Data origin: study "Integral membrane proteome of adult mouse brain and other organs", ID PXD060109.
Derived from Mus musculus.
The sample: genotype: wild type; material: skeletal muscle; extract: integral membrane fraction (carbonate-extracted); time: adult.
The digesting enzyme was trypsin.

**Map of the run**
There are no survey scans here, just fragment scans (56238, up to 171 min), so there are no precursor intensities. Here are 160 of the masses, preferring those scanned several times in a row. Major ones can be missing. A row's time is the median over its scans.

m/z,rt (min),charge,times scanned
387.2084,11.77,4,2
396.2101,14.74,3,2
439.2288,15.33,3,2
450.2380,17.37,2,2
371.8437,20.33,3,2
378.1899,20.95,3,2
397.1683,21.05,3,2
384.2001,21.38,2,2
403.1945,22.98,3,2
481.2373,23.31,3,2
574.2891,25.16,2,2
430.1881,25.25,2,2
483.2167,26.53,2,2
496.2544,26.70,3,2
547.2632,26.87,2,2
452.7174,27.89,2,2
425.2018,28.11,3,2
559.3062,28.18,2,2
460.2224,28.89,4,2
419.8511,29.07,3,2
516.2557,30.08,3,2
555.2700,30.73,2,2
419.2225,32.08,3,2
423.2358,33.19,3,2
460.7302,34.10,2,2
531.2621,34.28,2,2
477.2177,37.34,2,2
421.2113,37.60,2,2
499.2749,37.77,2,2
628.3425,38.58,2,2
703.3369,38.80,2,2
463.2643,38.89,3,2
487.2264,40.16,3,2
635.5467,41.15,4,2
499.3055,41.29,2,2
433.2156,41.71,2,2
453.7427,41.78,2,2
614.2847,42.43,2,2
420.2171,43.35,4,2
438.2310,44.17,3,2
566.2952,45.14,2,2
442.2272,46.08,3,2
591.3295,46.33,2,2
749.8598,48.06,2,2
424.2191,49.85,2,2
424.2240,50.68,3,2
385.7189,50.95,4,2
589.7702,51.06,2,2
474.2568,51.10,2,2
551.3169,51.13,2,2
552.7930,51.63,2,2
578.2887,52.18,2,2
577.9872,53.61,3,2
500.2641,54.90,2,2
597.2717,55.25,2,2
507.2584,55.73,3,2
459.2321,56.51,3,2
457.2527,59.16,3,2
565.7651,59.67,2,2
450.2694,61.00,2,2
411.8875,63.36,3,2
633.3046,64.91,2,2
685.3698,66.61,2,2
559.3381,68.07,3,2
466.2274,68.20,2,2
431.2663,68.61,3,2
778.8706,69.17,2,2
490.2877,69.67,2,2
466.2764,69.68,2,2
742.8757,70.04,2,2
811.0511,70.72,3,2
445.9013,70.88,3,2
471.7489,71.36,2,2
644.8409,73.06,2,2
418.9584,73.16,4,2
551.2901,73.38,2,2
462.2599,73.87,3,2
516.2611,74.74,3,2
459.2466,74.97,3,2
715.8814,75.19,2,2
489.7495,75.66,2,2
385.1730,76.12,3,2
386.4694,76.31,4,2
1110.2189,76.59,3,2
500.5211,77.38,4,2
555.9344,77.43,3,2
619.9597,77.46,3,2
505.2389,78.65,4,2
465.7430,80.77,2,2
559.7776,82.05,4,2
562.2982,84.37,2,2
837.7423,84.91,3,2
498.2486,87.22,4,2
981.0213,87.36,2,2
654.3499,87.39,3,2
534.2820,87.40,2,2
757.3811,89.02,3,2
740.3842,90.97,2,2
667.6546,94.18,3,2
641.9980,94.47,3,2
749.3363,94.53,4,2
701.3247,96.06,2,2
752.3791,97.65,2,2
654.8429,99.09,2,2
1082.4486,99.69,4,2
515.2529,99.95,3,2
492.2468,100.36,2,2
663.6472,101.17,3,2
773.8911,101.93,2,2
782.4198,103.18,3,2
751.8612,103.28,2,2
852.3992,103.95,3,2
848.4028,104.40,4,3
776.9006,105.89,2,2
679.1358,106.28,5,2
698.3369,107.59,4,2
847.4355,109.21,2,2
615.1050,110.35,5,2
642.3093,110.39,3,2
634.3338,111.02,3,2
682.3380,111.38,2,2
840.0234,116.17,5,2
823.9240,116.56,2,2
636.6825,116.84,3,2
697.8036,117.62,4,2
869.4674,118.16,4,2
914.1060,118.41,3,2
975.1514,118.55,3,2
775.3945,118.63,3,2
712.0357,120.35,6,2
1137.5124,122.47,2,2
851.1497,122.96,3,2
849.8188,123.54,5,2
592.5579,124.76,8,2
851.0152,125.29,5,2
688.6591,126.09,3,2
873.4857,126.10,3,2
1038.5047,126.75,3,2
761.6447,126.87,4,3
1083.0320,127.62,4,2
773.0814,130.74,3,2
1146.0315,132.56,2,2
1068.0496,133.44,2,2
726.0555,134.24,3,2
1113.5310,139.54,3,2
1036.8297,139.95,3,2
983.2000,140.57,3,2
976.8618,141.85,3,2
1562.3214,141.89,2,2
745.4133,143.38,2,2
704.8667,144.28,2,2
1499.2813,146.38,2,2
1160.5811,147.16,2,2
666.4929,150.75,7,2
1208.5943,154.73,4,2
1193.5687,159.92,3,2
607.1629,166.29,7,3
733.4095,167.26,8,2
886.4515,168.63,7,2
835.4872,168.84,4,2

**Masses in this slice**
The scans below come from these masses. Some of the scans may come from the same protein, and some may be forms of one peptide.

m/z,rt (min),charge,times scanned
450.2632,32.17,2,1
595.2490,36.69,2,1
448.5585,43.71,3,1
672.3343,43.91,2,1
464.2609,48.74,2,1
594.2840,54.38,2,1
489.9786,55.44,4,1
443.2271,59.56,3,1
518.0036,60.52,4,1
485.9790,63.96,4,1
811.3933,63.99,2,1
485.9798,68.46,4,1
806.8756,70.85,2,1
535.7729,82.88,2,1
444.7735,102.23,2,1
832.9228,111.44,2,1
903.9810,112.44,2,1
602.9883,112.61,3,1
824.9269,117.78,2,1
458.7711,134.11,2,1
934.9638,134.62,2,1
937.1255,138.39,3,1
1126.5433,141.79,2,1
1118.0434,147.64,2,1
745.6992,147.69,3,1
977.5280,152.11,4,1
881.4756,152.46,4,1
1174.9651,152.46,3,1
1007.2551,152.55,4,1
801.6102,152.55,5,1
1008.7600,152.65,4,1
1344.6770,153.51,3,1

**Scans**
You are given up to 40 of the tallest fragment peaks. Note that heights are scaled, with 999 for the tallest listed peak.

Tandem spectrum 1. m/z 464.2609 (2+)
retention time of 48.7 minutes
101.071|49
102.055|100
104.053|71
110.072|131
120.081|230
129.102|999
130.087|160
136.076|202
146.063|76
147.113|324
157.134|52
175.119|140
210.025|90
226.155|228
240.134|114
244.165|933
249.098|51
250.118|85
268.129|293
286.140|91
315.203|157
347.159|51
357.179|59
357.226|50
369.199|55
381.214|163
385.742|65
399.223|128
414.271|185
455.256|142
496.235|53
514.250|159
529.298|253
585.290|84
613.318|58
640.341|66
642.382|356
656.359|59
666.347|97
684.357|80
Peak labels: imm(E) at 102.055, y1-H2O at 129.102, y1-NH3 at 130.087, y1 at 147.113, y2-H2O at 226.155, y2 at 244.165, b2-H2O at 268.129, b2 at 286.140, y3 at 315.203, b3-H2O at 381.214, y7++ at 385.742, b3 at 399.223, y4 at 414.271, prec-H2O++ at 455.256, b4-H2O at 496.235, b4 at 514.250, y5 at 529.298, b5 at 613.318, y6 at 642.382, a6 at 656.359, b6-H2O at 666.347, b6 at 684.357
Candidates:
1. [+27.9949]-EKLDVAPK: strong
From: Ryanodine receptor 1 (Ryr1, E9PZQ0)

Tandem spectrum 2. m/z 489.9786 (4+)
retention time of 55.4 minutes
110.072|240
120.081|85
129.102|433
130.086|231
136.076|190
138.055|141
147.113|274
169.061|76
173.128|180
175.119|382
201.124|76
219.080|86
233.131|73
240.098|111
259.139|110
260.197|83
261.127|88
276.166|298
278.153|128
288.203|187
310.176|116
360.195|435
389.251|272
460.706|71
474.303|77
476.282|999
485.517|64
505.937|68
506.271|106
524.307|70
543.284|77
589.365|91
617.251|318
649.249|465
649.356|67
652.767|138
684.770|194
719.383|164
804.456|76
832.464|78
Peak labels: imm(H) at 110.072, LS-CO internal at 173.128, y1 at 175.119, LS internal at 201.124, b2 at 219.080, M[+15.9949]L-CO internal at 233.131, y2-NH3 at 259.139, M[+15.9949]L internal at 261.127, y2 at 276.166, y3 at 389.251, b8++ at 460.706, y4 at 476.282, y5 at 589.365, b11++ at 649.249, b12++ at 684.770
Candidates:
1. AM[+15.9949]LHQEGHM[+15.9949]DDALSLTR: very strong
From: Ryanodine receptor 1 (Ryr1, E9PZQ0)

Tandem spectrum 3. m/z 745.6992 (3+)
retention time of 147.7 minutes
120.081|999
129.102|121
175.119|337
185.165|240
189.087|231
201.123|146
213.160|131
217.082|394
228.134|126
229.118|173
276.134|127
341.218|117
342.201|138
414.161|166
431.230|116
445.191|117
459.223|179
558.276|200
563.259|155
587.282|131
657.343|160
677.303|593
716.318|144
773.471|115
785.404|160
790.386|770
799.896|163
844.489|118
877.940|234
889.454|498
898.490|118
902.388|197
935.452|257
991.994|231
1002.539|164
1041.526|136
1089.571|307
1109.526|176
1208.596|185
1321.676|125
Peak labels: imm(F) at 120.081, y1 at 175.119, LV-CO internal at 185.165, SL internal at 201.123, LV internal at 213.160, LN internal at 228.134, ID internal at 229.118, FQ internal at 276.134, a4 at 431.230, b4 at 459.223, y4 at 563.259, b5 at 587.282, y5 at 677.303, b6 at 716.318, y6 at 790.386, y7 at 889.454, b8 at 902.388, y8 at 1002.539, y9 at 1089.571
Candidates:
1. [-17.0265]-QSLFQEEGMLSLVLNC[+57.0215]IDR: very strong
From: Ryanodine receptor 1 (Ryr1, E9PZQ0)

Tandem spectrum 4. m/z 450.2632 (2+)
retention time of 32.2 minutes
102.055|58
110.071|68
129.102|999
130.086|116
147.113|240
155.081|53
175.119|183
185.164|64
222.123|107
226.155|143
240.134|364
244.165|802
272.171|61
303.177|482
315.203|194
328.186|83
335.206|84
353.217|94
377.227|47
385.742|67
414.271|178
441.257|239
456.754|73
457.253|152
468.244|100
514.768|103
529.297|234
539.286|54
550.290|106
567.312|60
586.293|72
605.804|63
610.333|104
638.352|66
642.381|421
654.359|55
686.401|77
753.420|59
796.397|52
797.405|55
Against scan 1, this peptide measures about 28.00 Da lighter. Shared peaks include that scan's y1, y2, y3, y4, y5, y6 and y7++.
Peak labels: a1 at 102.055, y1-H2O at 129.102, y1-NH3 at 130.086, y1 at 147.113, y2-H2O at 226.155, b2-H2O at 240.134, y2 at 244.165, y3 at 315.203, LDV internal at 328.186, b3-H2O at 353.217, y7-NH3++ at 377.227, y7++ at 385.742, y4 at 414.271, prec-H2O++ at 441.257, b4-H2O at 468.244, y5 at 529.297, b5-H2O at 567.312, b6-H2O at 638.352, y6 at 642.381, b7 at 753.420
Candidates:
1. EKLDVAPK: very strong
From: Ryanodine receptor 1 (Ryr1, E9PZQ0)

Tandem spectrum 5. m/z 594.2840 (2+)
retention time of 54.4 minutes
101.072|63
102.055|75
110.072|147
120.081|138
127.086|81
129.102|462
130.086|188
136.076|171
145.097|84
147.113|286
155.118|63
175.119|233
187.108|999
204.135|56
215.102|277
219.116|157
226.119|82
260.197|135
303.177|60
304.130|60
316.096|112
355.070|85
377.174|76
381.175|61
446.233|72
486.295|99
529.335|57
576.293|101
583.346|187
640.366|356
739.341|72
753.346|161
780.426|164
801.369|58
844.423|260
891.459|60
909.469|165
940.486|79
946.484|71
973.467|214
Peak labels: imm(E) at 102.055, y1-H2O at 129.102, y1-NH3 at 130.086, y1 at 147.113, a2 at 187.108, b2 at 215.102, y2 at 260.197, GPPE internal at 381.175, y4 at 486.295, y5 at 583.346, y6 at 640.366, y8-CH4SO at 780.426, y8 at 844.423, y9-CH4SO at 909.469, y9 at 973.467
Candidates:
1. DVEGM[+15.9949]GPPEIK: very strong
From: Ryanodine receptor 1 (Ryr1, E9PZQ0)

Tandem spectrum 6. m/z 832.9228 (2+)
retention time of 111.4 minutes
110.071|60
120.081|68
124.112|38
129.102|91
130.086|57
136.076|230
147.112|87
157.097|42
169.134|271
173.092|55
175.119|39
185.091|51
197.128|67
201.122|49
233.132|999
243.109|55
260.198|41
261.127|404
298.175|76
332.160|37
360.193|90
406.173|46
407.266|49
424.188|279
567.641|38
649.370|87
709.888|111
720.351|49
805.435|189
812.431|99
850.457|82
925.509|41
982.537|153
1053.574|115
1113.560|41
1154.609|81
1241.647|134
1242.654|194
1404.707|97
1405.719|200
Peak labels: imm(F) at 120.081, y1-H2O at 129.102, y1-NH3 at 130.086, imm(Y) at 136.076, y1 at 147.112, TA internal at 173.092, b2-CH4SO at 197.128, a2 at 233.132, NQ internal at 243.109, y2 at 260.198, b2 at 261.127, b3-CH4SO at 360.193, b3-H2O at 406.173, y3 at 407.266, b3 at 424.188, y5 at 649.370, y6 at 812.431, y7 at 925.509, y8 at 982.537, y9 at 1053.574, y10 at 1154.609, y11 at 1241.647, y11 M+1 at 1242.654, y12 at 1404.707
Candidates:
1. M[+15.9949]IYSTAGLYNQFIK: very strong
From: Ryanodine receptor 1 (Ryr1, E9PZQ0)

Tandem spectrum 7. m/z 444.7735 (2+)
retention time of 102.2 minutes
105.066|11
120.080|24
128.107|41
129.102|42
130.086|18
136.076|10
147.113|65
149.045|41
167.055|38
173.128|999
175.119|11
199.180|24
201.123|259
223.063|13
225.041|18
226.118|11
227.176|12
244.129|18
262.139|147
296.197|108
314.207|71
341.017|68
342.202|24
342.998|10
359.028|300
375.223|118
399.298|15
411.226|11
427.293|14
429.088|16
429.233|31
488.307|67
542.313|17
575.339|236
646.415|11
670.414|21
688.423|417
Peak labels: y1-H2O at 129.102, y1-NH3 at 130.086, y1 at 147.113, a2 at 173.128, II-CO internal at 199.180, b2 at 201.123, II internal at 227.176, y2-H2O at 244.129, y2 at 262.139, b3-H2O at 296.197, b3 at 314.207, LLD internal at 342.202, y3 at 375.223, IISL internal at 427.293, SLLD internal at 429.233, y4 at 488.307, y5 at 575.339, y6-H2O at 670.414, y6 at 688.423
Candidates:
1. SIISLLDK: very strong
From: Ryanodine receptor 1 (Ryr1, E9PZQ0) (or a close relative)

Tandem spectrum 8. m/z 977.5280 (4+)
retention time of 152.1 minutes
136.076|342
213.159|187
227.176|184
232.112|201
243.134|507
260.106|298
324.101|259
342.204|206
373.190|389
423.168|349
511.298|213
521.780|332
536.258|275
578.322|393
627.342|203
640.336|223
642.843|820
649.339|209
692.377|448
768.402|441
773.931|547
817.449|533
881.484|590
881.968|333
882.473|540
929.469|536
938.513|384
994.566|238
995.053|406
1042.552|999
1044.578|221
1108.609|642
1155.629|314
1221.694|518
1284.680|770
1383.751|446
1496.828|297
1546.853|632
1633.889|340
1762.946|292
Peak labels: imm(Y) at 136.076, VL internal at 213.159, IL internal at 227.176, C[+57.0215]V-CO internal at 232.112, LE internal at 243.134, C[+57.0215]V internal at 260.106, YC[+57.0215] internal at 324.101, LEV internal at 342.204, C[+57.0215]VL internal at 373.190, YC[+57.0215]V internal at 423.168, y4 at 511.298, b10++ at 521.780, b11++ at 578.322, b5 at 627.342, y5 at 640.336, b12++ at 642.843, b13++ at 692.377, y6 at 768.402, y13++ at 773.931, y14++ at 817.449, y7 at 881.484, y15++ at 881.968, y15++ M+1 at 882.473, b9 at 929.469, y16++ at 938.513, y8 at 994.566, y17++ at 995.053, b10 at 1042.552, y18++ at 1044.578, y9 at 1108.609, b11 at 1155.629, y10 at 1221.694, b12 at 1284.680, b13 at 1383.751, b14 at 1496.828, y13 at 1546.853, y14 at 1633.889, y15 at 1762.946
Candidates:
1. LDRLEASSGILEVLYC[+57.0215]VLIESPEVLNIIQENHIK: very strong
From: Ryanodine receptor 1 (Ryr1, E9PZQ0)

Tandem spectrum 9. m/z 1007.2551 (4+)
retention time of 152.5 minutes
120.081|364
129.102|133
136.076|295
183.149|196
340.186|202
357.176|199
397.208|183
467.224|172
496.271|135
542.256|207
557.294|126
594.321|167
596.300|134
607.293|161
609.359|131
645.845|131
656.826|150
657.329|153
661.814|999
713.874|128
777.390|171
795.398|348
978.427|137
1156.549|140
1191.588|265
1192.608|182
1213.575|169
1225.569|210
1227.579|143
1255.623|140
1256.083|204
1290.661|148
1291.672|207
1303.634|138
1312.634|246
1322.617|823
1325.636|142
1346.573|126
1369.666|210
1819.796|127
Peak labels: imm(F) at 120.081, y1-H2O at 129.102, imm(Y) at 136.076, LQD internal at 357.176, b6 at 467.224, y4 at 542.256, y11++ at 661.814, b10-H2O at 777.390, b10 at 795.398, b13 at 1156.549, b14 at 1213.575, y10 at 1225.569, y11 at 1322.617
Candidates:
1. GSGPPAGSALPIEGVILSLQDLIGYFEPPSEELQHEEK + a sodium ion in place of a proton (+21.982 Da) (site open): weak
From: Ryanodine receptor 1 (Ryr1, E9PZQ0), if the peptide is right

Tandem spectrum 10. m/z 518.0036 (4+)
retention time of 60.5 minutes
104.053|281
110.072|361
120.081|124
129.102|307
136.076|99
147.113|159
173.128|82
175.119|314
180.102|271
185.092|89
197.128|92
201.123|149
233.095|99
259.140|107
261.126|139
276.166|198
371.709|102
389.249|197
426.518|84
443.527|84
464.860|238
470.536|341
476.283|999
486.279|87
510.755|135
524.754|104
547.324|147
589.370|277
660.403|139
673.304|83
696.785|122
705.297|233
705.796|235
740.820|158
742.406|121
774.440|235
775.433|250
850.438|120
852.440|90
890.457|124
Against scan 2, the neutral mass is about 112.10 Da heavier. Shared peaks include that scan's y1, y2, y3, y4 and y5. Shifted by that mass, divided by the ion's charge: that scan's b11++ to 705.297 (b12++ here), b12++ to 740.820 (b13++ here).
Peak labels: imm(M) at 104.053, imm(H) at 110.072, LS-CO internal at 173.128, y1 at 175.119, LS internal at 201.123, y2-NH3 at 259.140, M[+15.9949]L internal at 261.126, y2 at 276.166, y3 at 389.249, b12+++ at 470.536, y4 at 476.283, b9++ at 524.754, y5 at 589.370, y6 at 660.403, b12-NH3++ at 696.785, b12++ at 705.297, b12++ M+1 at 705.796, b13++ at 740.820, y7 at 775.433, y8 at 890.457
Candidates:
1. KAM[+15.9949]LHQEGHMDDALSLTR: strong
2. KAMLHQEGHM[+15.9949]DDALSLTR: very weak
From: Ryanodine receptor 1 (Ryr1, E9PZQ0)

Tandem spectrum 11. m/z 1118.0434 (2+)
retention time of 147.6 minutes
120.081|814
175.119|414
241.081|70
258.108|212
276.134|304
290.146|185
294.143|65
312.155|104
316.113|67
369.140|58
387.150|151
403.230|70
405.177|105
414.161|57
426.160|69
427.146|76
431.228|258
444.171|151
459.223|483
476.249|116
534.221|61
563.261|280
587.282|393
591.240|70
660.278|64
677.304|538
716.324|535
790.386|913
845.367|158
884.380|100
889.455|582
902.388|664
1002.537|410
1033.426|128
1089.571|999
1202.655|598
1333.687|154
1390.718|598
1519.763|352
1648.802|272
The same neutral mass as scan 3, in a different charge state and at about the same time. Shared peaks include scan 3's b8, y1, y4, y5, y6, y7, y8 and y9.
Peak labels: imm(F) at 120.081, y1 at 175.119, QE internal at 258.108, FQ internal at 276.134, y2 at 290.146, b3-H2O at 294.143, b3 at 312.155, EEG internal at 316.113, QEE-H2O internal at 369.140, QEE internal at 387.150, y3 at 403.230, FQE internal at 405.177, a4 at 431.228, QEEG internal at 444.171, b4 at 459.223, SLFQ internal at 476.249, FQEE internal at 534.221, y4 at 563.261, b5 at 587.282, y5-NH3 at 660.278, y5 at 677.304, b6 at 716.324, y6 at 790.386, b7 at 845.367, b8-H2O at 884.380, y7 at 889.455, b8 at 902.388, y8 at 1002.537, b9 at 1033.426, y9 at 1089.571, y10 at 1202.655, y11 at 1333.687, y12 at 1390.718, y13 at 1519.763, y14 at 1648.802
Candidates:
1. [-17.0265]-QSLFQEEGMLSLVLNC[+57.0215]IDR: very strong
From: Ryanodine receptor 1 (Ryr1, E9PZQ0)

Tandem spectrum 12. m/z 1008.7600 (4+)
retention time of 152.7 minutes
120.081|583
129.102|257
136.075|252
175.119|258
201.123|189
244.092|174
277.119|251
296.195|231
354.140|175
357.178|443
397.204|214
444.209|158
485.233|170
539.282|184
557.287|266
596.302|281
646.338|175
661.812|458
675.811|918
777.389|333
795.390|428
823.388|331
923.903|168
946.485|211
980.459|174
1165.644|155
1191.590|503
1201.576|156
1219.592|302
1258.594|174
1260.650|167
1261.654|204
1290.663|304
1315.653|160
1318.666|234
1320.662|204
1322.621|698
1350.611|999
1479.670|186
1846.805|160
Peak labels: imm(F) at 120.081, y1-H2O at 129.102, imm(Y) at 136.075, LS internal at 201.123, QD internal at 244.092, FE internal at 277.119, LQD internal at 357.178, PIEG internal at 397.204, SLQD internal at 444.209, y11++ at 675.811, b10-H2O at 777.389, b10 at 795.390, y15++ at 923.903, y16++ at 980.459, b14 at 1191.590, y21++ at 1258.594, b15 at 1290.663, y11 at 1350.611, y12 at 1479.670, y15 at 1846.805
Candidates:
1. GSGPPAGSALPIEGVILSLQDLIGYFEPPS[+27.9949]EELQHEEK: very weak
From: Ryanodine receptor 1 (Ryr1, E9PZQ0), if the peptide is right

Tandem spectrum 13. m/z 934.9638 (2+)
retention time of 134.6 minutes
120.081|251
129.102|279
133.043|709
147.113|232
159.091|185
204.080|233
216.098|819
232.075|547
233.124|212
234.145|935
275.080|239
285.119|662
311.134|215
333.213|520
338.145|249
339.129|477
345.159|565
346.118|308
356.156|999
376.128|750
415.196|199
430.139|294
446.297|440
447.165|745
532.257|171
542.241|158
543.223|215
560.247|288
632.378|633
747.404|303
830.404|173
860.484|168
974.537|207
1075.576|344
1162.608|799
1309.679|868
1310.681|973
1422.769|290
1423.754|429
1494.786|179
Peak labels: imm(F) at 120.081, y1-H2O at 129.102, imm(C(cam)) at 133.043, y1 at 147.113, imm(W) at 159.091, C[+57.0215]A-CO internal at 204.080, b2 at 216.098, C[+57.0215]A internal at 232.075, y2 at 234.145, NC[+57.0215] internal at 275.080, y3 at 333.213, C[+57.0215]AL internal at 345.159, NC[+57.0215]A internal at 346.118, b3 at 376.128, LDW internal at 415.196, b4-NH3 at 430.139, y4 at 446.297, b4 at 447.165, a5 at 532.257, b5-H2O at 542.241, b5-NH3 at 543.223, b5 at 560.247, y5 at 632.378, y6 at 747.404, y7 at 860.484, y8 at 974.537, y9 at 1075.576, y10 at 1162.608, y11 at 1309.679, y11 M+1 at 1310.681, y12 at 1422.769
Candidates:
1. TNC[+57.0215]ALFSTNLDWLVSK: very strong
From: Ryanodine receptor 1 (Ryr1, E9PZQ0)

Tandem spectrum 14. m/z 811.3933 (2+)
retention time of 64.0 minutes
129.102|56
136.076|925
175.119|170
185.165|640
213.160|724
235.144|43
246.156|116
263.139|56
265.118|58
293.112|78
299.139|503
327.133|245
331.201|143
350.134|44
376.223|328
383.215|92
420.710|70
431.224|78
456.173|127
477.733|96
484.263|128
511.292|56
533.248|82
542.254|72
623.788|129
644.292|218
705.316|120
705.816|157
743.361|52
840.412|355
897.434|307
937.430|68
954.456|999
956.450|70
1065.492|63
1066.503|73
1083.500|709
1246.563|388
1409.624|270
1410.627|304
Peak labels: imm(Y) at 136.076, y1 at 175.119, a2 at 185.165, b2 at 213.160, VY-CO internal at 235.144, y2 at 246.156, VY internal at 263.139, YE-CO internal at 265.118, YE internal at 293.112, YY-CO internal at 299.139, YY internal at 327.133, YEG internal at 350.134, b3 at 376.223, y3 at 383.215, y7++ at 420.710, YYE internal at 456.173, y9++ at 477.733, y4 at 484.263, y10-H2O++ at 533.248, y10++ at 542.254, y11++ at 623.788, y5 at 644.292, y12++ at 705.316, y12++ M+1 at 705.816, y6 at 743.361, y7 at 840.412, y8 at 897.434, y9-NH3 at 937.430, y9 at 954.456, y10-H2O at 1065.492, y10-H2O M+1 at 1066.503, y10 at 1083.500, y11 at 1246.563, y12 at 1409.624, y12 M+1 at 1410.627
Candidates:
1. LVYYEGGPVC[+57.0215]THAR: very strong
From: Ryanodine receptor 1 (Ryr1, E9PZQ0)

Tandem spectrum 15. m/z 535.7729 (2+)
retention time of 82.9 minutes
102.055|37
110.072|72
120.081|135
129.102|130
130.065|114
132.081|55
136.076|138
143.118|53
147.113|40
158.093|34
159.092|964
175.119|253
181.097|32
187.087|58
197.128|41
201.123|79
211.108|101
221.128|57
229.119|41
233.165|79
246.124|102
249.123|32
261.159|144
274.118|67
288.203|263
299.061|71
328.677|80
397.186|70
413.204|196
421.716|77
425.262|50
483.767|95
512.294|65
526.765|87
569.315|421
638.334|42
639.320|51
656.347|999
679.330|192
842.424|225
Peak labels: imm(H) at 110.072, y1-NH3 at 158.093, imm(W) at 159.092, y1 at 175.119, a2 at 201.123, b2-H2O at 211.108, b2 at 229.119, SW-CO internal at 246.124, SW internal at 274.118, y2 at 288.203, y6++ at 328.677, b3-H2O at 397.186, y7-NH3++ at 413.204, y7++ at 421.716, y3 at 425.262, y4 at 512.294, prec-H2O++ at 526.765, y5 at 569.315, y6-H2O at 638.334, y6-NH3 at 639.320, y6 at 656.347, y7 at 842.424
Candidates:
1. [+27.9949]-ISWSGSHLR: moderate
2. IS[+27.9949]WSGSHLR: very weak
From: Ryanodine receptor 1 (Ryr1, E9PZQ0)

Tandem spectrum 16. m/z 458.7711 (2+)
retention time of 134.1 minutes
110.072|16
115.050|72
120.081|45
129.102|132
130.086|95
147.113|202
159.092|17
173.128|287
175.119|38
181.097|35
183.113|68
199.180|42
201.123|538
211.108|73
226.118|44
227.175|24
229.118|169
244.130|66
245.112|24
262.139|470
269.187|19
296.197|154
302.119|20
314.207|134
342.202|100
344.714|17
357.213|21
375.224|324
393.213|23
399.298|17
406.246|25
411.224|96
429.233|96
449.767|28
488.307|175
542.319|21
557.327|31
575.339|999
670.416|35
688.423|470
Relative to scan 7, this peptide measures about 28.00 Da heavier. The peaks in common include scan 7's y1, y2, y3, y4, y5 and y6. Shifted by that mass: that scan's b2 to 229.118, b3 to 342.202.
Peak labels: y1-H2O at 129.102, y1-NH3 at 130.086, y1 at 147.113, II-CO internal at 199.180, a2 at 201.123, b2-H2O at 211.108, II internal at 227.175, b2 at 229.118, y2-H2O at 244.130, y2-NH3 at 245.112, y2 at 262.139, a3 at 314.207, b3 at 342.202, y6++ at 344.714, y3-H2O at 357.213, y3 at 375.224, b4-H2O at 411.224, b4 at 429.233, prec-H2O++ at 449.767, y4 at 488.307, b5 at 542.319, y5-H2O at 557.327, y5 at 575.339, y6-H2O at 670.416, y6 at 688.423
Candidates:
1. [+27.9949]-SIISLLDK: strong
From: Ryanodine receptor 1 (Ryr1, E9PZQ0) (or a close relative)

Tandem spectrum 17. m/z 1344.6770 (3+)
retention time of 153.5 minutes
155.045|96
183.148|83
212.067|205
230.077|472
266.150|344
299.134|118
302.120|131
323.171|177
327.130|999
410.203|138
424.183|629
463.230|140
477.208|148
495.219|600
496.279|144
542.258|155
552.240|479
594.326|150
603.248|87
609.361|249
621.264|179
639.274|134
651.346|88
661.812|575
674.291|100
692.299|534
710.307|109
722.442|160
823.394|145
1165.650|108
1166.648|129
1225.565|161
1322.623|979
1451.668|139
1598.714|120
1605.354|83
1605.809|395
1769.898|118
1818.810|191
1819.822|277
Peak labels: b2-H2O at 155.045, b3-H2O at 212.067, b3 at 230.077, PPA internal at 266.150, a4 at 299.134, GPPA internal at 323.171, b4 at 327.130, PPAGS internal at 410.203, b5 at 424.183, b6-H2O at 477.208, b6 at 495.219, PIEGV internal at 496.279, y4 at 542.258, b7 at 552.240, PIEGVI internal at 609.361, b8-H2O at 621.264, b8 at 639.274, y11++ at 661.812, b9-H2O at 692.299, b9 at 710.307, b10 at 823.394, y10 at 1225.565, y11 at 1322.623, y12 at 1451.668, y13 at 1598.714, y15 at 1818.810, y15 M+1 at 1819.822
Candidates:
1. [+27.9949]-GSGPPAGSALPIEGVILSLQDLIGYFEPPSEELQHEEK: weak
From: Ryanodine receptor 1 (Ryr1, E9PZQ0), if the peptide is right

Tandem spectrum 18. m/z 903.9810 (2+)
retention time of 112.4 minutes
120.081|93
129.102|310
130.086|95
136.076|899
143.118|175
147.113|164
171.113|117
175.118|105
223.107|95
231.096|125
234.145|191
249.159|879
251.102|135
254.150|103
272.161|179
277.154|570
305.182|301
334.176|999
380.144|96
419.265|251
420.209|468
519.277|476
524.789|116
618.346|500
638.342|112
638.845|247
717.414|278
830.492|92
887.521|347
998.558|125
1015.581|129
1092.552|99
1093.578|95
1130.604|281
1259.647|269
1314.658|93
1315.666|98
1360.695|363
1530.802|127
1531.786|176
Peak labels: y1-H2O at 129.102, y1-NH3 at 130.086, imm(Y) at 136.076, LG-CO internal at 143.118, y1 at 147.113, LG internal at 171.113, TE internal at 231.096, y2 at 234.145, a2 at 249.159, GLT-H2O internal at 254.150, GLT internal at 272.161, b2 at 277.154, y3 at 305.182, b3 at 334.176, y4 at 420.209, y5 at 519.277, y6 at 618.346, y7 at 717.414, y8 at 830.492, y9 at 887.521, y10-NH3 at 998.558, y10 at 1015.581, y11 at 1130.604, y12 at 1259.647, y13 at 1360.695, y15 at 1530.802
Candidates:
1. YLGLTEDQGLVVVDASK: very strong
From: Ryanodine receptor 1 (Ryr1, E9PZQ0)

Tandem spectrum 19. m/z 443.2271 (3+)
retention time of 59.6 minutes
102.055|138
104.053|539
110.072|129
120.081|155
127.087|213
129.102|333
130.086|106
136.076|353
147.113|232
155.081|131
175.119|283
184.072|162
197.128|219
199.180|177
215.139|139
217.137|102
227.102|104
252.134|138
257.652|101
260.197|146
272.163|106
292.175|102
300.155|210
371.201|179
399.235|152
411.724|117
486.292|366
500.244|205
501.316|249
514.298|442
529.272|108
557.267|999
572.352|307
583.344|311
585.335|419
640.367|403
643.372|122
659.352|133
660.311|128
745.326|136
Compared with scan 5, the neutral mass is about 140.11 Da heavier. Recurring here: scan 5's y1, y2, y4, y5 and y6.
Peak labels: imm(E) at 102.055, imm(M) at 104.053, GP-CO internal at 127.087, y1-H2O at 129.102, y1-NH3 at 130.086, y1 at 147.113, GP internal at 155.081, PE internal at 227.102, GPP internal at 252.134, y2 at 260.197, y5++ at 292.175, b3 at 371.201, y4 at 486.292, b4 at 500.244, a5 at 529.272, b5 at 557.267, y5 at 583.344, y6 at 640.367, b7 at 745.326
Candidates:
1. RDVEGMGPPEIK: very strong
From: Ryanodine receptor 1 (Ryr1, E9PZQ0)

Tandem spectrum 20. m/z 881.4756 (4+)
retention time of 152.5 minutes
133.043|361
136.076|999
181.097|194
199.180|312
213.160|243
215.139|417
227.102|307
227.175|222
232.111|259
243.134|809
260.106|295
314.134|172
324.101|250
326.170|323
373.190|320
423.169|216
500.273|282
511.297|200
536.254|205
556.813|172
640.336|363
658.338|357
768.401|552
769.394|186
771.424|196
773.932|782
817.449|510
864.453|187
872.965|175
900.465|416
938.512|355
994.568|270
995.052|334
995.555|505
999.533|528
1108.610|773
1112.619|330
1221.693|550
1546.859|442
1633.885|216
Relative to scan 8, the neutral mass is about 384.21 Da lighter. Shared peaks include scan 8's y9, y10, y13, y13++, y14, y14++, y16++ and y17++. Shifted by that mass: that scan's b5 to 243.134 (b2 here), b10 to 658.338 (b7 here), b11 to 771.424 (b8 here), b12 to 900.465 (b9 here), b13 to 999.533 (b10 here).
Peak labels: imm(C(cam)) at 133.043, imm(Y) at 136.076, IL-CO internal at 199.180, VL internal at 213.160, a2 at 215.139, PE internal at 227.102, IL internal at 227.175, C[+57.0215]V-CO internal at 232.111, b2 at 243.134, C[+57.0215]V internal at 260.106, ESP internal at 314.134, YC[+57.0215] internal at 324.101, PEV internal at 326.170, C[+57.0215]VL internal at 373.190, YC[+57.0215]V internal at 423.169, y4 at 511.297, VLYC[+57.0215] internal at 536.254, y5 at 640.336, b7 at 658.338, y6 at 768.401, b8 at 771.424, y13++ at 773.932, y14++ at 817.449, y7-NH3 at 864.453, y15-H2O++ at 872.965, b9 at 900.465, y16++ at 938.512, y8 at 994.568, y17++ at 995.052, y17++ M+1 at 995.555, b10 at 999.533, y9 at 1108.610, b11 at 1112.619, y10 at 1221.693, y13 at 1546.859, y14 at 1633.885
Candidates:
1. LEASSGILEVLYC[+57.0215]VLIESPEVLNIIQENHIK: very strong
From: Ryanodine receptor 1 (Ryr1, E9PZQ0)

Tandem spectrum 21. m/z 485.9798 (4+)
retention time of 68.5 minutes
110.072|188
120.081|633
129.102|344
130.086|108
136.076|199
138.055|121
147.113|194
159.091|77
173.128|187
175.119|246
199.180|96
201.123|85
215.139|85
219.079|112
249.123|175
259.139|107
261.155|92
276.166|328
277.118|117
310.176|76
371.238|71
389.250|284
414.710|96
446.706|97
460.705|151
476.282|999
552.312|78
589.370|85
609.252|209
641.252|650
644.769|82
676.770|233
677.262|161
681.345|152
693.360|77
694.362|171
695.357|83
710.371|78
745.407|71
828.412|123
Compared with scan 2, the neutral mass is about 16.00 Da lighter. Recurring here: that scan's b2, b8++, y1, y2, y3, y4 and y5. Moved by the same mass, divided by the ion's charge: scan 2's b11++ to 641.252, b12++ to 676.770.
Peak labels: imm(H) at 110.072, LS-CO internal at 173.128, y1 at 175.119, LS internal at 201.123, LT internal at 215.139, b2 at 219.079, y2-NH3 at 259.139, y2 at 276.166, y3-H2O at 371.238, y3 at 389.250, b8++ at 460.705, y4 at 476.282, y5 at 589.370, b11++ at 641.252, b12++ at 676.770
Candidates:
1. AM[+15.9949]LHQEGHMDDALSLTR: very strong
From: Ryanodine receptor 1 (Ryr1, E9PZQ0)

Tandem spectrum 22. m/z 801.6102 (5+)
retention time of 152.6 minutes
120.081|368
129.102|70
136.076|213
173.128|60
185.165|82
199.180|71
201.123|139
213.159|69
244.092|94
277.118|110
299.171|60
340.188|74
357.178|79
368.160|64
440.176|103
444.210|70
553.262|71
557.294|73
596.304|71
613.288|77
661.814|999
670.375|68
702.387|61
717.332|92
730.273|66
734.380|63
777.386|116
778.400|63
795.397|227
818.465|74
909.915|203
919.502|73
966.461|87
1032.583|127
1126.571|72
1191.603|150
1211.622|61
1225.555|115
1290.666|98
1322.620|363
Peak labels: imm(F) at 120.081, y1-H2O at 129.102, imm(Y) at 136.076, LS-CO internal at 173.128, VI-CO internal at 185.165, LS internal at 201.123, VI internal at 213.159, QD internal at 244.092, FE internal at 277.118, PIE internal at 340.188, LQD internal at 357.178, GYF internal at 368.160, SLQD internal at 444.210, y10++ at 613.288, y11++ at 661.814, y12-H2O++ at 717.332, b10-H2O at 777.386, b10 at 795.397, y15++ at 909.915, y16++ at 966.461, b14 at 1191.603, y10 at 1225.555, b15 at 1290.666, y11 at 1322.620
Candidates:
1. GSGPPAGSALPIEGVILSLQDLIGYFEPPSEELQHEEK: weak
From: Ryanodine receptor 1 (Ryr1, E9PZQ0), if the peptide is right

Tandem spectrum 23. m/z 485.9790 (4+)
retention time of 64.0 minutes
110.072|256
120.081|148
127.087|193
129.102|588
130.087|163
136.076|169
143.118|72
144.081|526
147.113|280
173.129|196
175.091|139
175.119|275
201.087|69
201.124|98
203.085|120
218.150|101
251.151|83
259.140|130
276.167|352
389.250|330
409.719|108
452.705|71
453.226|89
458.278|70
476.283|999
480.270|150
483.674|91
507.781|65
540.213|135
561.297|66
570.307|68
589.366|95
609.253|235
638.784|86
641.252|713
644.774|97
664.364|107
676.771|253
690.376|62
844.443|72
The same precursor as scan 21, but 5 min earlier. A modification may sit on another residue here, which would move the fragments between the two sites. Shared peaks include that scan's b11++, b12++, y1, y2, y3, y4 and y5.
Peak labels: imm(H) at 110.072, LS-CO internal at 173.129, a2 at 175.091, y1 at 175.119, LS internal at 201.124, b2 at 203.085, LH internal at 251.151, y2-NH3 at 259.140, y2 at 276.167, y3 at 389.250, b8++ at 452.705, b4 at 453.226, y4 at 476.283, y5 at 589.366, b11++ at 641.252, b12++ at 676.771
Candidates:
1. AMLHQEGHM[+15.9949]DDALSLTR: very strong
From: Ryanodine receptor 1 (Ryr1, E9PZQ0)

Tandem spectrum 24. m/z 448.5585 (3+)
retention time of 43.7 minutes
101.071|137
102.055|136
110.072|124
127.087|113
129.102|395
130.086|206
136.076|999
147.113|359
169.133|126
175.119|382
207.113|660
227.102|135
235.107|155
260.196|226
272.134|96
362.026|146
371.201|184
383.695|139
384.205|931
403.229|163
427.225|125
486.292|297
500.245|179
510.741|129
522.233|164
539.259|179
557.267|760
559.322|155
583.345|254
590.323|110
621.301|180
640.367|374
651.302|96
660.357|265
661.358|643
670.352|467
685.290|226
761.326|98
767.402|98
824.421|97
Compared with scan 19, this peptide measures about 15.99 Da heavier. The peaks in common include scan 19's b3, b4, b5, y1, y2, y4, y5 and y6. Shifted by that mass: scan 19's b7 to 761.326.
Peak labels: imm(E) at 102.055, y1-H2O at 129.102, y1-NH3 at 130.086, y1 at 147.113, y2 at 260.196, b2 at 272.134, b3 at 371.201, prec-CH4SO+++ at 427.225, y4 at 486.292, b4 at 500.245, b5-H2O at 539.259, b5 at 557.267, y5 at 583.345, y6 at 640.367, b7 at 761.326
Candidates:
1. RDVEGM[+15.9949]GPPEIK: very strong
From: Ryanodine receptor 1 (Ryr1, E9PZQ0)

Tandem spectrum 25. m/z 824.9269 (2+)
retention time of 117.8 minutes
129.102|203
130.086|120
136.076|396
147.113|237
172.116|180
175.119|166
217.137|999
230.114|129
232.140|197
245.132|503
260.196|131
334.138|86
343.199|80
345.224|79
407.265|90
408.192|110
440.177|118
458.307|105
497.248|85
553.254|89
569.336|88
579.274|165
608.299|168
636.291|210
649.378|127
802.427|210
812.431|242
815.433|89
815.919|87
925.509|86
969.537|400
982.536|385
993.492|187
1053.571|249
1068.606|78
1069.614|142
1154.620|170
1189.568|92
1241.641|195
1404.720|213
Against scan 6, this peptide measures about 15.99 Da lighter. Shared peaks include that scan's y3, y6, y7, y8, y9, y10, y11 and y12. Shifted by that mass: scan 6's b2 to 245.132, b3 to 408.192.
Peak labels: y1-H2O at 129.102, y1-NH3 at 130.086, imm(Y) at 136.076, y1 at 147.113, a2 at 217.137, TAG internal at 230.114, b2 at 245.132, y2 at 260.196, TAGL internal at 343.199, y3 at 407.265, b3 at 408.192, y6 at 812.431, prec-H2O++ at 815.919, y7 at 925.509, y8 at 982.536, y9 at 1053.571, y10 at 1154.620, y11 at 1241.641, y12 at 1404.720
Candidates:
1. MIYSTAGLYNQFIK: very strong
From: Ryanodine receptor 1 (Ryr1, E9PZQ0)

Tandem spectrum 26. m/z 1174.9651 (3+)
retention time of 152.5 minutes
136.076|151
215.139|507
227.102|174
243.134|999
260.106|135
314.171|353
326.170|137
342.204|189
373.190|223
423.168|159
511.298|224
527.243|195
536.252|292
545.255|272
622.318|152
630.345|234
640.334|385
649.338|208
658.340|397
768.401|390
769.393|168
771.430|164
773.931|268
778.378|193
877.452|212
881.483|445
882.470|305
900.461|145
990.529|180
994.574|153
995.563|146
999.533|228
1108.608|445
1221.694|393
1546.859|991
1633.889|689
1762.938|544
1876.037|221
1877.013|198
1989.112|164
The same neutral mass as scan 20, in a different charge state and at about the same time. Shared peaks include that scan's y5, y6, y8, y9, y10, y13, y13++ and y14.
Peak labels: imm(Y) at 136.076, a2 at 215.139, PE internal at 227.102, b2 at 243.134, C[+57.0215]V internal at 260.106, b3 at 314.171, PEV internal at 326.170, LEV internal at 342.204, C[+57.0215]VL internal at 373.190, YC[+57.0215]V internal at 423.168, y4 at 511.298, b6-H2O at 527.243, VLYC[+57.0215] internal at 536.252, b6 at 545.255, a7 at 630.345, y5 at 640.334, b7 at 658.340, y6 at 768.401, b8 at 771.430, y13++ at 773.931, y7 at 881.483, b9 at 900.461, y8 at 994.574, b10 at 999.533, y9 at 1108.608, y10 at 1221.694, y13 at 1546.859, y14 at 1633.889, y15 at 1762.938, y17 at 1989.112
Candidates:
1. LEASSGILEVLYC[+57.0215]VLIESPEVLNIIQENHIK: very strong
From: Ryanodine receptor 1 (Ryr1, E9PZQ0)

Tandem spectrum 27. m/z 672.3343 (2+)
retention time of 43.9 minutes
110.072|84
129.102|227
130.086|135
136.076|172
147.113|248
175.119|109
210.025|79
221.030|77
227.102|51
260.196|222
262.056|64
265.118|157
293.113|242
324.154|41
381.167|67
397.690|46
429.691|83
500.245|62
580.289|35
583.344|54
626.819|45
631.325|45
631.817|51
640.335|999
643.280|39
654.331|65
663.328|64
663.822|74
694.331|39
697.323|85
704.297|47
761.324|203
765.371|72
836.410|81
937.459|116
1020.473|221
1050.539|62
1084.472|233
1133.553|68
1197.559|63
Same neutral mass as scan 24, at another charge and at about the same time. Recurring here: scan 24's b4, b7, y1, y2 and y5.
Peak labels: y1-H2O at 129.102, y1-NH3 at 130.086, y1 at 147.113, y2 at 260.196, PPE internal at 324.154, b7++ at 381.167, b8++ at 429.691, b4 at 500.245, y5 at 583.344, prec-CH4SO++ at 640.335, prec-H2O++ at 663.328, prec-NH3++ at 663.822, b7-CH4SO at 697.323, b6 at 704.297, b7 at 761.324, b10-CH4SO at 1020.473, b10 at 1084.472, b11-CH4SO at 1133.553, b11 at 1197.559
Candidates:
1. RDVEGM[+15.9949]GPPEIK: very strong
From: Ryanodine receptor 1 (Ryr1, E9PZQ0)

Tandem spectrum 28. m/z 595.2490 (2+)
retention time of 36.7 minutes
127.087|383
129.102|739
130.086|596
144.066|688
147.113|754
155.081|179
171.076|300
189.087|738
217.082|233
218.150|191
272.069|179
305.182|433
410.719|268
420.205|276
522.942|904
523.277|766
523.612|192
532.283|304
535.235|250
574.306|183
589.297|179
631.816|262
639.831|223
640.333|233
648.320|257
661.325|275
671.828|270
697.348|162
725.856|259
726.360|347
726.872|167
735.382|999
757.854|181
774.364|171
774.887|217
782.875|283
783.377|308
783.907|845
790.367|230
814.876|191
Peak labels: b2 at 272.069, y5 at 532.283, y6 at 661.325, y7 at 790.367
Candidates:
1. C[+57.0215]Q[-17.0265]QEESQAAR: very weak
2. C[+57.0215]QQ[-17.0265]EESQAAR: very weak
From: Ryanodine receptor 1 (Ryr1, E9PZQ0) (or a close relative), if the peptide is right

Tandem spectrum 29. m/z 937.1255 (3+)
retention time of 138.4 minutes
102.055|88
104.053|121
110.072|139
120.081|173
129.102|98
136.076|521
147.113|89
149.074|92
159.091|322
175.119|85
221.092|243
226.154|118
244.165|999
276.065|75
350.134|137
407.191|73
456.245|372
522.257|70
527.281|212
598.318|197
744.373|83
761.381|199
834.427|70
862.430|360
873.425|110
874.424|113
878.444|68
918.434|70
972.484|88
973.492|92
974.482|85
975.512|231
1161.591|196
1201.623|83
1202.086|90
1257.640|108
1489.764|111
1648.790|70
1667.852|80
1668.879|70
Peak labels: imm(E) at 102.055, imm(H) at 110.072, imm(F) at 120.081, y1-H2O at 129.102, imm(Y) at 136.076, y1 at 147.113, imm(W) at 159.091, b2 at 221.092, y2-H2O at 226.154, y2 at 244.165, b3 at 350.134, TYAA internal at 407.191, y4 at 456.245, y5 at 527.281, y6 at 598.318, y7 at 761.381, y8 at 862.430, b17++ at 974.482, y9 at 975.512, y10 at 1161.591, y11-NH3 at 1257.640, y14 at 1489.764, b15 at 1648.790
Candidates:
1. YGESLC[+57.0215]FVQHVASGLWLTYAAPDPK: very strong
From: Ryanodine receptor 1 (Ryr1, E9PZQ0)

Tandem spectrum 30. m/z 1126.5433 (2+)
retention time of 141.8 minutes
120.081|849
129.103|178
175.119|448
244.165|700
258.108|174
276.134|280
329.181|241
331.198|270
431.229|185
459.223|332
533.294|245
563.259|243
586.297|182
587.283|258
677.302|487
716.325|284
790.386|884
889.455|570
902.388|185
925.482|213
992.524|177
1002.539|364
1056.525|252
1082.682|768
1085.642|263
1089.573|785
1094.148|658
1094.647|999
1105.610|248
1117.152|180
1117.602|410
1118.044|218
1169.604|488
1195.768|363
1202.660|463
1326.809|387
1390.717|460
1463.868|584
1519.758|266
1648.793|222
Relative to scan 3, this peptide measures about 17.00 Da heavier. The peaks in common include scan 3's y1, y4, y5, y6, y7, y8 and y9.
Peak labels: imm(F) at 120.081, y1 at 175.119, QE internal at 258.108, FQ internal at 276.134, b3 at 329.181, b4-NH3 at 459.223, y4 at 563.259, b5-H2O at 586.297, b5-NH3 at 587.283, y5 at 677.302, b6-NH3 at 716.325, y6 at 790.386, y7 at 889.455, b8-NH3 at 902.388, y8 at 1002.539, y9 at 1089.573, prec-NH3++ at 1118.044, y10 at 1202.660, y12 at 1390.717, y13 at 1519.758, y14 at 1648.793
Candidates:
1. QSLFQEEGMLSLVLNC[+57.0215]IDR: strong
From: Ryanodine receptor 1 (Ryr1, E9PZQ0)

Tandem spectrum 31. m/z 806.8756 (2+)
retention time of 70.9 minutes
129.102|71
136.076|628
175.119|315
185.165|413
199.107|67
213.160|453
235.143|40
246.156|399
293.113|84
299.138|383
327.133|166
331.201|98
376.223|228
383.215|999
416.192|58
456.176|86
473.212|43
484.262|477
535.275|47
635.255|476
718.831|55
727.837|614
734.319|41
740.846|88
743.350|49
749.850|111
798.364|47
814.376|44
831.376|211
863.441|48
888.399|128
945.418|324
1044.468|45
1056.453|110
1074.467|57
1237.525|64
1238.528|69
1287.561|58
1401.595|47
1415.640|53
Compared with scan 14, the neutral mass is about 9.04 Da lighter. The peaks in common include that scan's b2, b3, y1, y2, y3 and y4. Shifted by that mass, divided by the ion's charge: that scan's y5 to 635.255, y6 to 734.319, y7 to 831.376, y7++ to 416.192, y8 to 888.399.
Peak labels: imm(Y) at 136.076, y1 at 175.119, a2 at 185.165, b2 at 213.160, y2 at 246.156, YE internal at 293.113, YY-CO internal at 299.138, YY internal at 327.133, b3 at 376.223, y3 at 383.215, y7++ at 416.192, YYE internal at 456.176, y9++ at 473.212, y4 at 484.262, y5 at 635.255, y6 at 734.319, prec-NH3++ at 798.364, y7 at 831.376, y8 at 888.399, y9 at 945.418, y10-H2O at 1056.453, y10 at 1074.467, y11 at 1237.525, y11 M+1 at 1238.528
Candidates:
1. LVYYEGGPVC[+47.9847]THAR: strong
From: Ryanodine receptor 1 (Ryr1, E9PZQ0)

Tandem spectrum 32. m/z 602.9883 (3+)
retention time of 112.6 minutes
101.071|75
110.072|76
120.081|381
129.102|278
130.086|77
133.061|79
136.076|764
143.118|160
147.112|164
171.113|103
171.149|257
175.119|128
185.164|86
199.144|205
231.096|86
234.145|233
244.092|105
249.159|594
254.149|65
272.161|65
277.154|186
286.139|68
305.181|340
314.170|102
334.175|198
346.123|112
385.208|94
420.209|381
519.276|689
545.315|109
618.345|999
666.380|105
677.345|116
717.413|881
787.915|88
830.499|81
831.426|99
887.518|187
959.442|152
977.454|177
Same neutral mass as scan 18, in a different charge state and at about the same time. Shared peaks include scan 18's y2, y3, y4, y5, y6, y7, y8 and y9.
Peak labels: imm(Q) at 101.071, y1-H2O at 129.102, y1-NH3 at 130.086, imm(Y) at 136.076, LG-CO internal at 143.118, y1 at 147.112, LG internal at 171.113, VV-CO internal at 171.149, VV internal at 199.144, TE internal at 231.096, y2 at 234.145, DQ internal at 244.092, a2 at 249.159, GLT-H2O internal at 254.149, GLT internal at 272.161, b2 at 277.154, VDA internal at 286.139, y3 at 305.181, VVD internal at 314.170, b3 at 334.175, TED internal at 346.123, VVDA internal at 385.208, y4 at 420.209, y5 at 519.276, y6 at 618.345, b6 at 677.345, y7 at 717.413, y8 at 830.499, y9 at 887.518, b9-H2O at 959.442, b9 at 977.454
Candidates:
1. YLGLTEDQGLVVVDASK: very strong
From: Ryanodine receptor 1 (Ryr1, E9PZQ0)

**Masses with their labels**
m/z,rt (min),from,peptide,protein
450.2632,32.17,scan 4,EKLDVAPK,Ryr1
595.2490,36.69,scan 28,C[+57.0215]Q[-17.0265]QEESQAAR (only a guess),"Ryr1 (or a close relative), if the peptide is right"
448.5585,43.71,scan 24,RDVEGM[+15.9949]GPPEIK,Ryr1
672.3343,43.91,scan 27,RDVEGM[+15.9949]GPPEIK,Ryr1
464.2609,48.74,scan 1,[+27.9949]-EKLDVAPK,Ryr1
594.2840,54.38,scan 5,DVEGM[+15.9949]GPPEIK,Ryr1
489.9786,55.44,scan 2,AM[+15.9949]LHQEGHM[+15.9949]DDALSLTR,Ryr1
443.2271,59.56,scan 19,RDVEGMGPPEIK,Ryr1
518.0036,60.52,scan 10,KAM[+15.9949]LHQEGHMDDALSLTR (site uncertain),Ryr1
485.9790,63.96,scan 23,AMLHQEGHM[+15.9949]DDALSLTR,Ryr1
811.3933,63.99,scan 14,LVYYEGGPVC[+57.0215]THAR,Ryr1
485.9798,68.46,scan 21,AM[+15.9949]LHQEGHMDDALSLTR,Ryr1
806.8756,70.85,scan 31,LVYYEGGPVC[+47.9847]THAR,Ryr1
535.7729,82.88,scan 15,[+27.9949]-ISWSGSHLR (site uncertain),Ryr1
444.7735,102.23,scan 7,SIISLLDK,Ryr1 (or a close relative)
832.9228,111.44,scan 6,M[+15.9949]IYSTAGLYNQFIK,Ryr1
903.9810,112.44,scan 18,YLGLTEDQGLVVVDASK,Ryr1
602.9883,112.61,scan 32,YLGLTEDQGLVVVDASK,Ryr1
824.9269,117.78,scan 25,MIYSTAGLYNQFIK,Ryr1
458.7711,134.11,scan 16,[+27.9949]-SIISLLDK,Ryr1 (or a close relative)
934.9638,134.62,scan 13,TNC[+57.0215]ALFSTNLDWLVSK,Ryr1
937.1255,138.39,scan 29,YGESLC[+57.0215]FVQHVASGLWLTYAAPDPK,Ryr1
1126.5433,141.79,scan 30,QSLFQEEGMLSLVLNC[+57.0215]IDR,Ryr1
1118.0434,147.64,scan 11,[-17.0265]-QSLFQEEGMLSLVLNC[+57.0215]IDR,Ryr1
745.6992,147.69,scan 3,[-17.0265]-QSLFQEEGMLSLVLNC[+57.0215]IDR,Ryr1
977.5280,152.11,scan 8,LDRLEASSGILEVLYC[+57.0215]VLIESPEVLNIIQENHIK,Ryr1
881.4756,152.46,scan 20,LEASSGILEVLYC[+57.0215]VLIESPEVLNIIQENHIK,Ryr1
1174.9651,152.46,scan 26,LEASSGILEVLYC[+57.0215]VLIESPEVLNIIQENHIK,Ryr1
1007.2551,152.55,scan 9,"GSGPPAGSALPIEGVILSLQDLIGYFEPPSEELQHEEK, carrying a sodium ion in place of a proton (+21.982 Da) at an undetermined site (only a guess)","Ryr1, if the peptide is right"
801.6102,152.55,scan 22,GSGPPAGSALPIEGVILSLQDLIGYFEPPSEELQHEEK (uncertain),"Ryr1, if the peptide is right"
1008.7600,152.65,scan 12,GSGPPAGSALPIEGVILSLQDLIGYFEPPS[+27.9949]EELQHEEK (only a guess),"Ryr1, if the peptide is right"
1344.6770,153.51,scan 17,[+27.9949]-GSGPPAGSALPIEGVILSLQDLIGYFEPPSEELQHEEK (only a guess),"Ryr1, if the peptide is right"

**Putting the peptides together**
- Scans 1, 2, 3, 4, 5, 6, 7, 8, 10, 11, 13, 14, 15, 16, 18, 19, 20, 21, 23, 24, 25, 26, 27, 29, 30, 31 and 32: 15 peptides of Ryanodine receptor 1 (Ryr1, E9PZQ0). These scans cover residues 245-258, 268-276, 291-307, 322-366, 376-393, 404-417, 476-494 and 536-593 of its 5035 residues. 1 of the peptides could also come from a close relative. Scans 9, 12, 17, 22 and 28 may belong here too.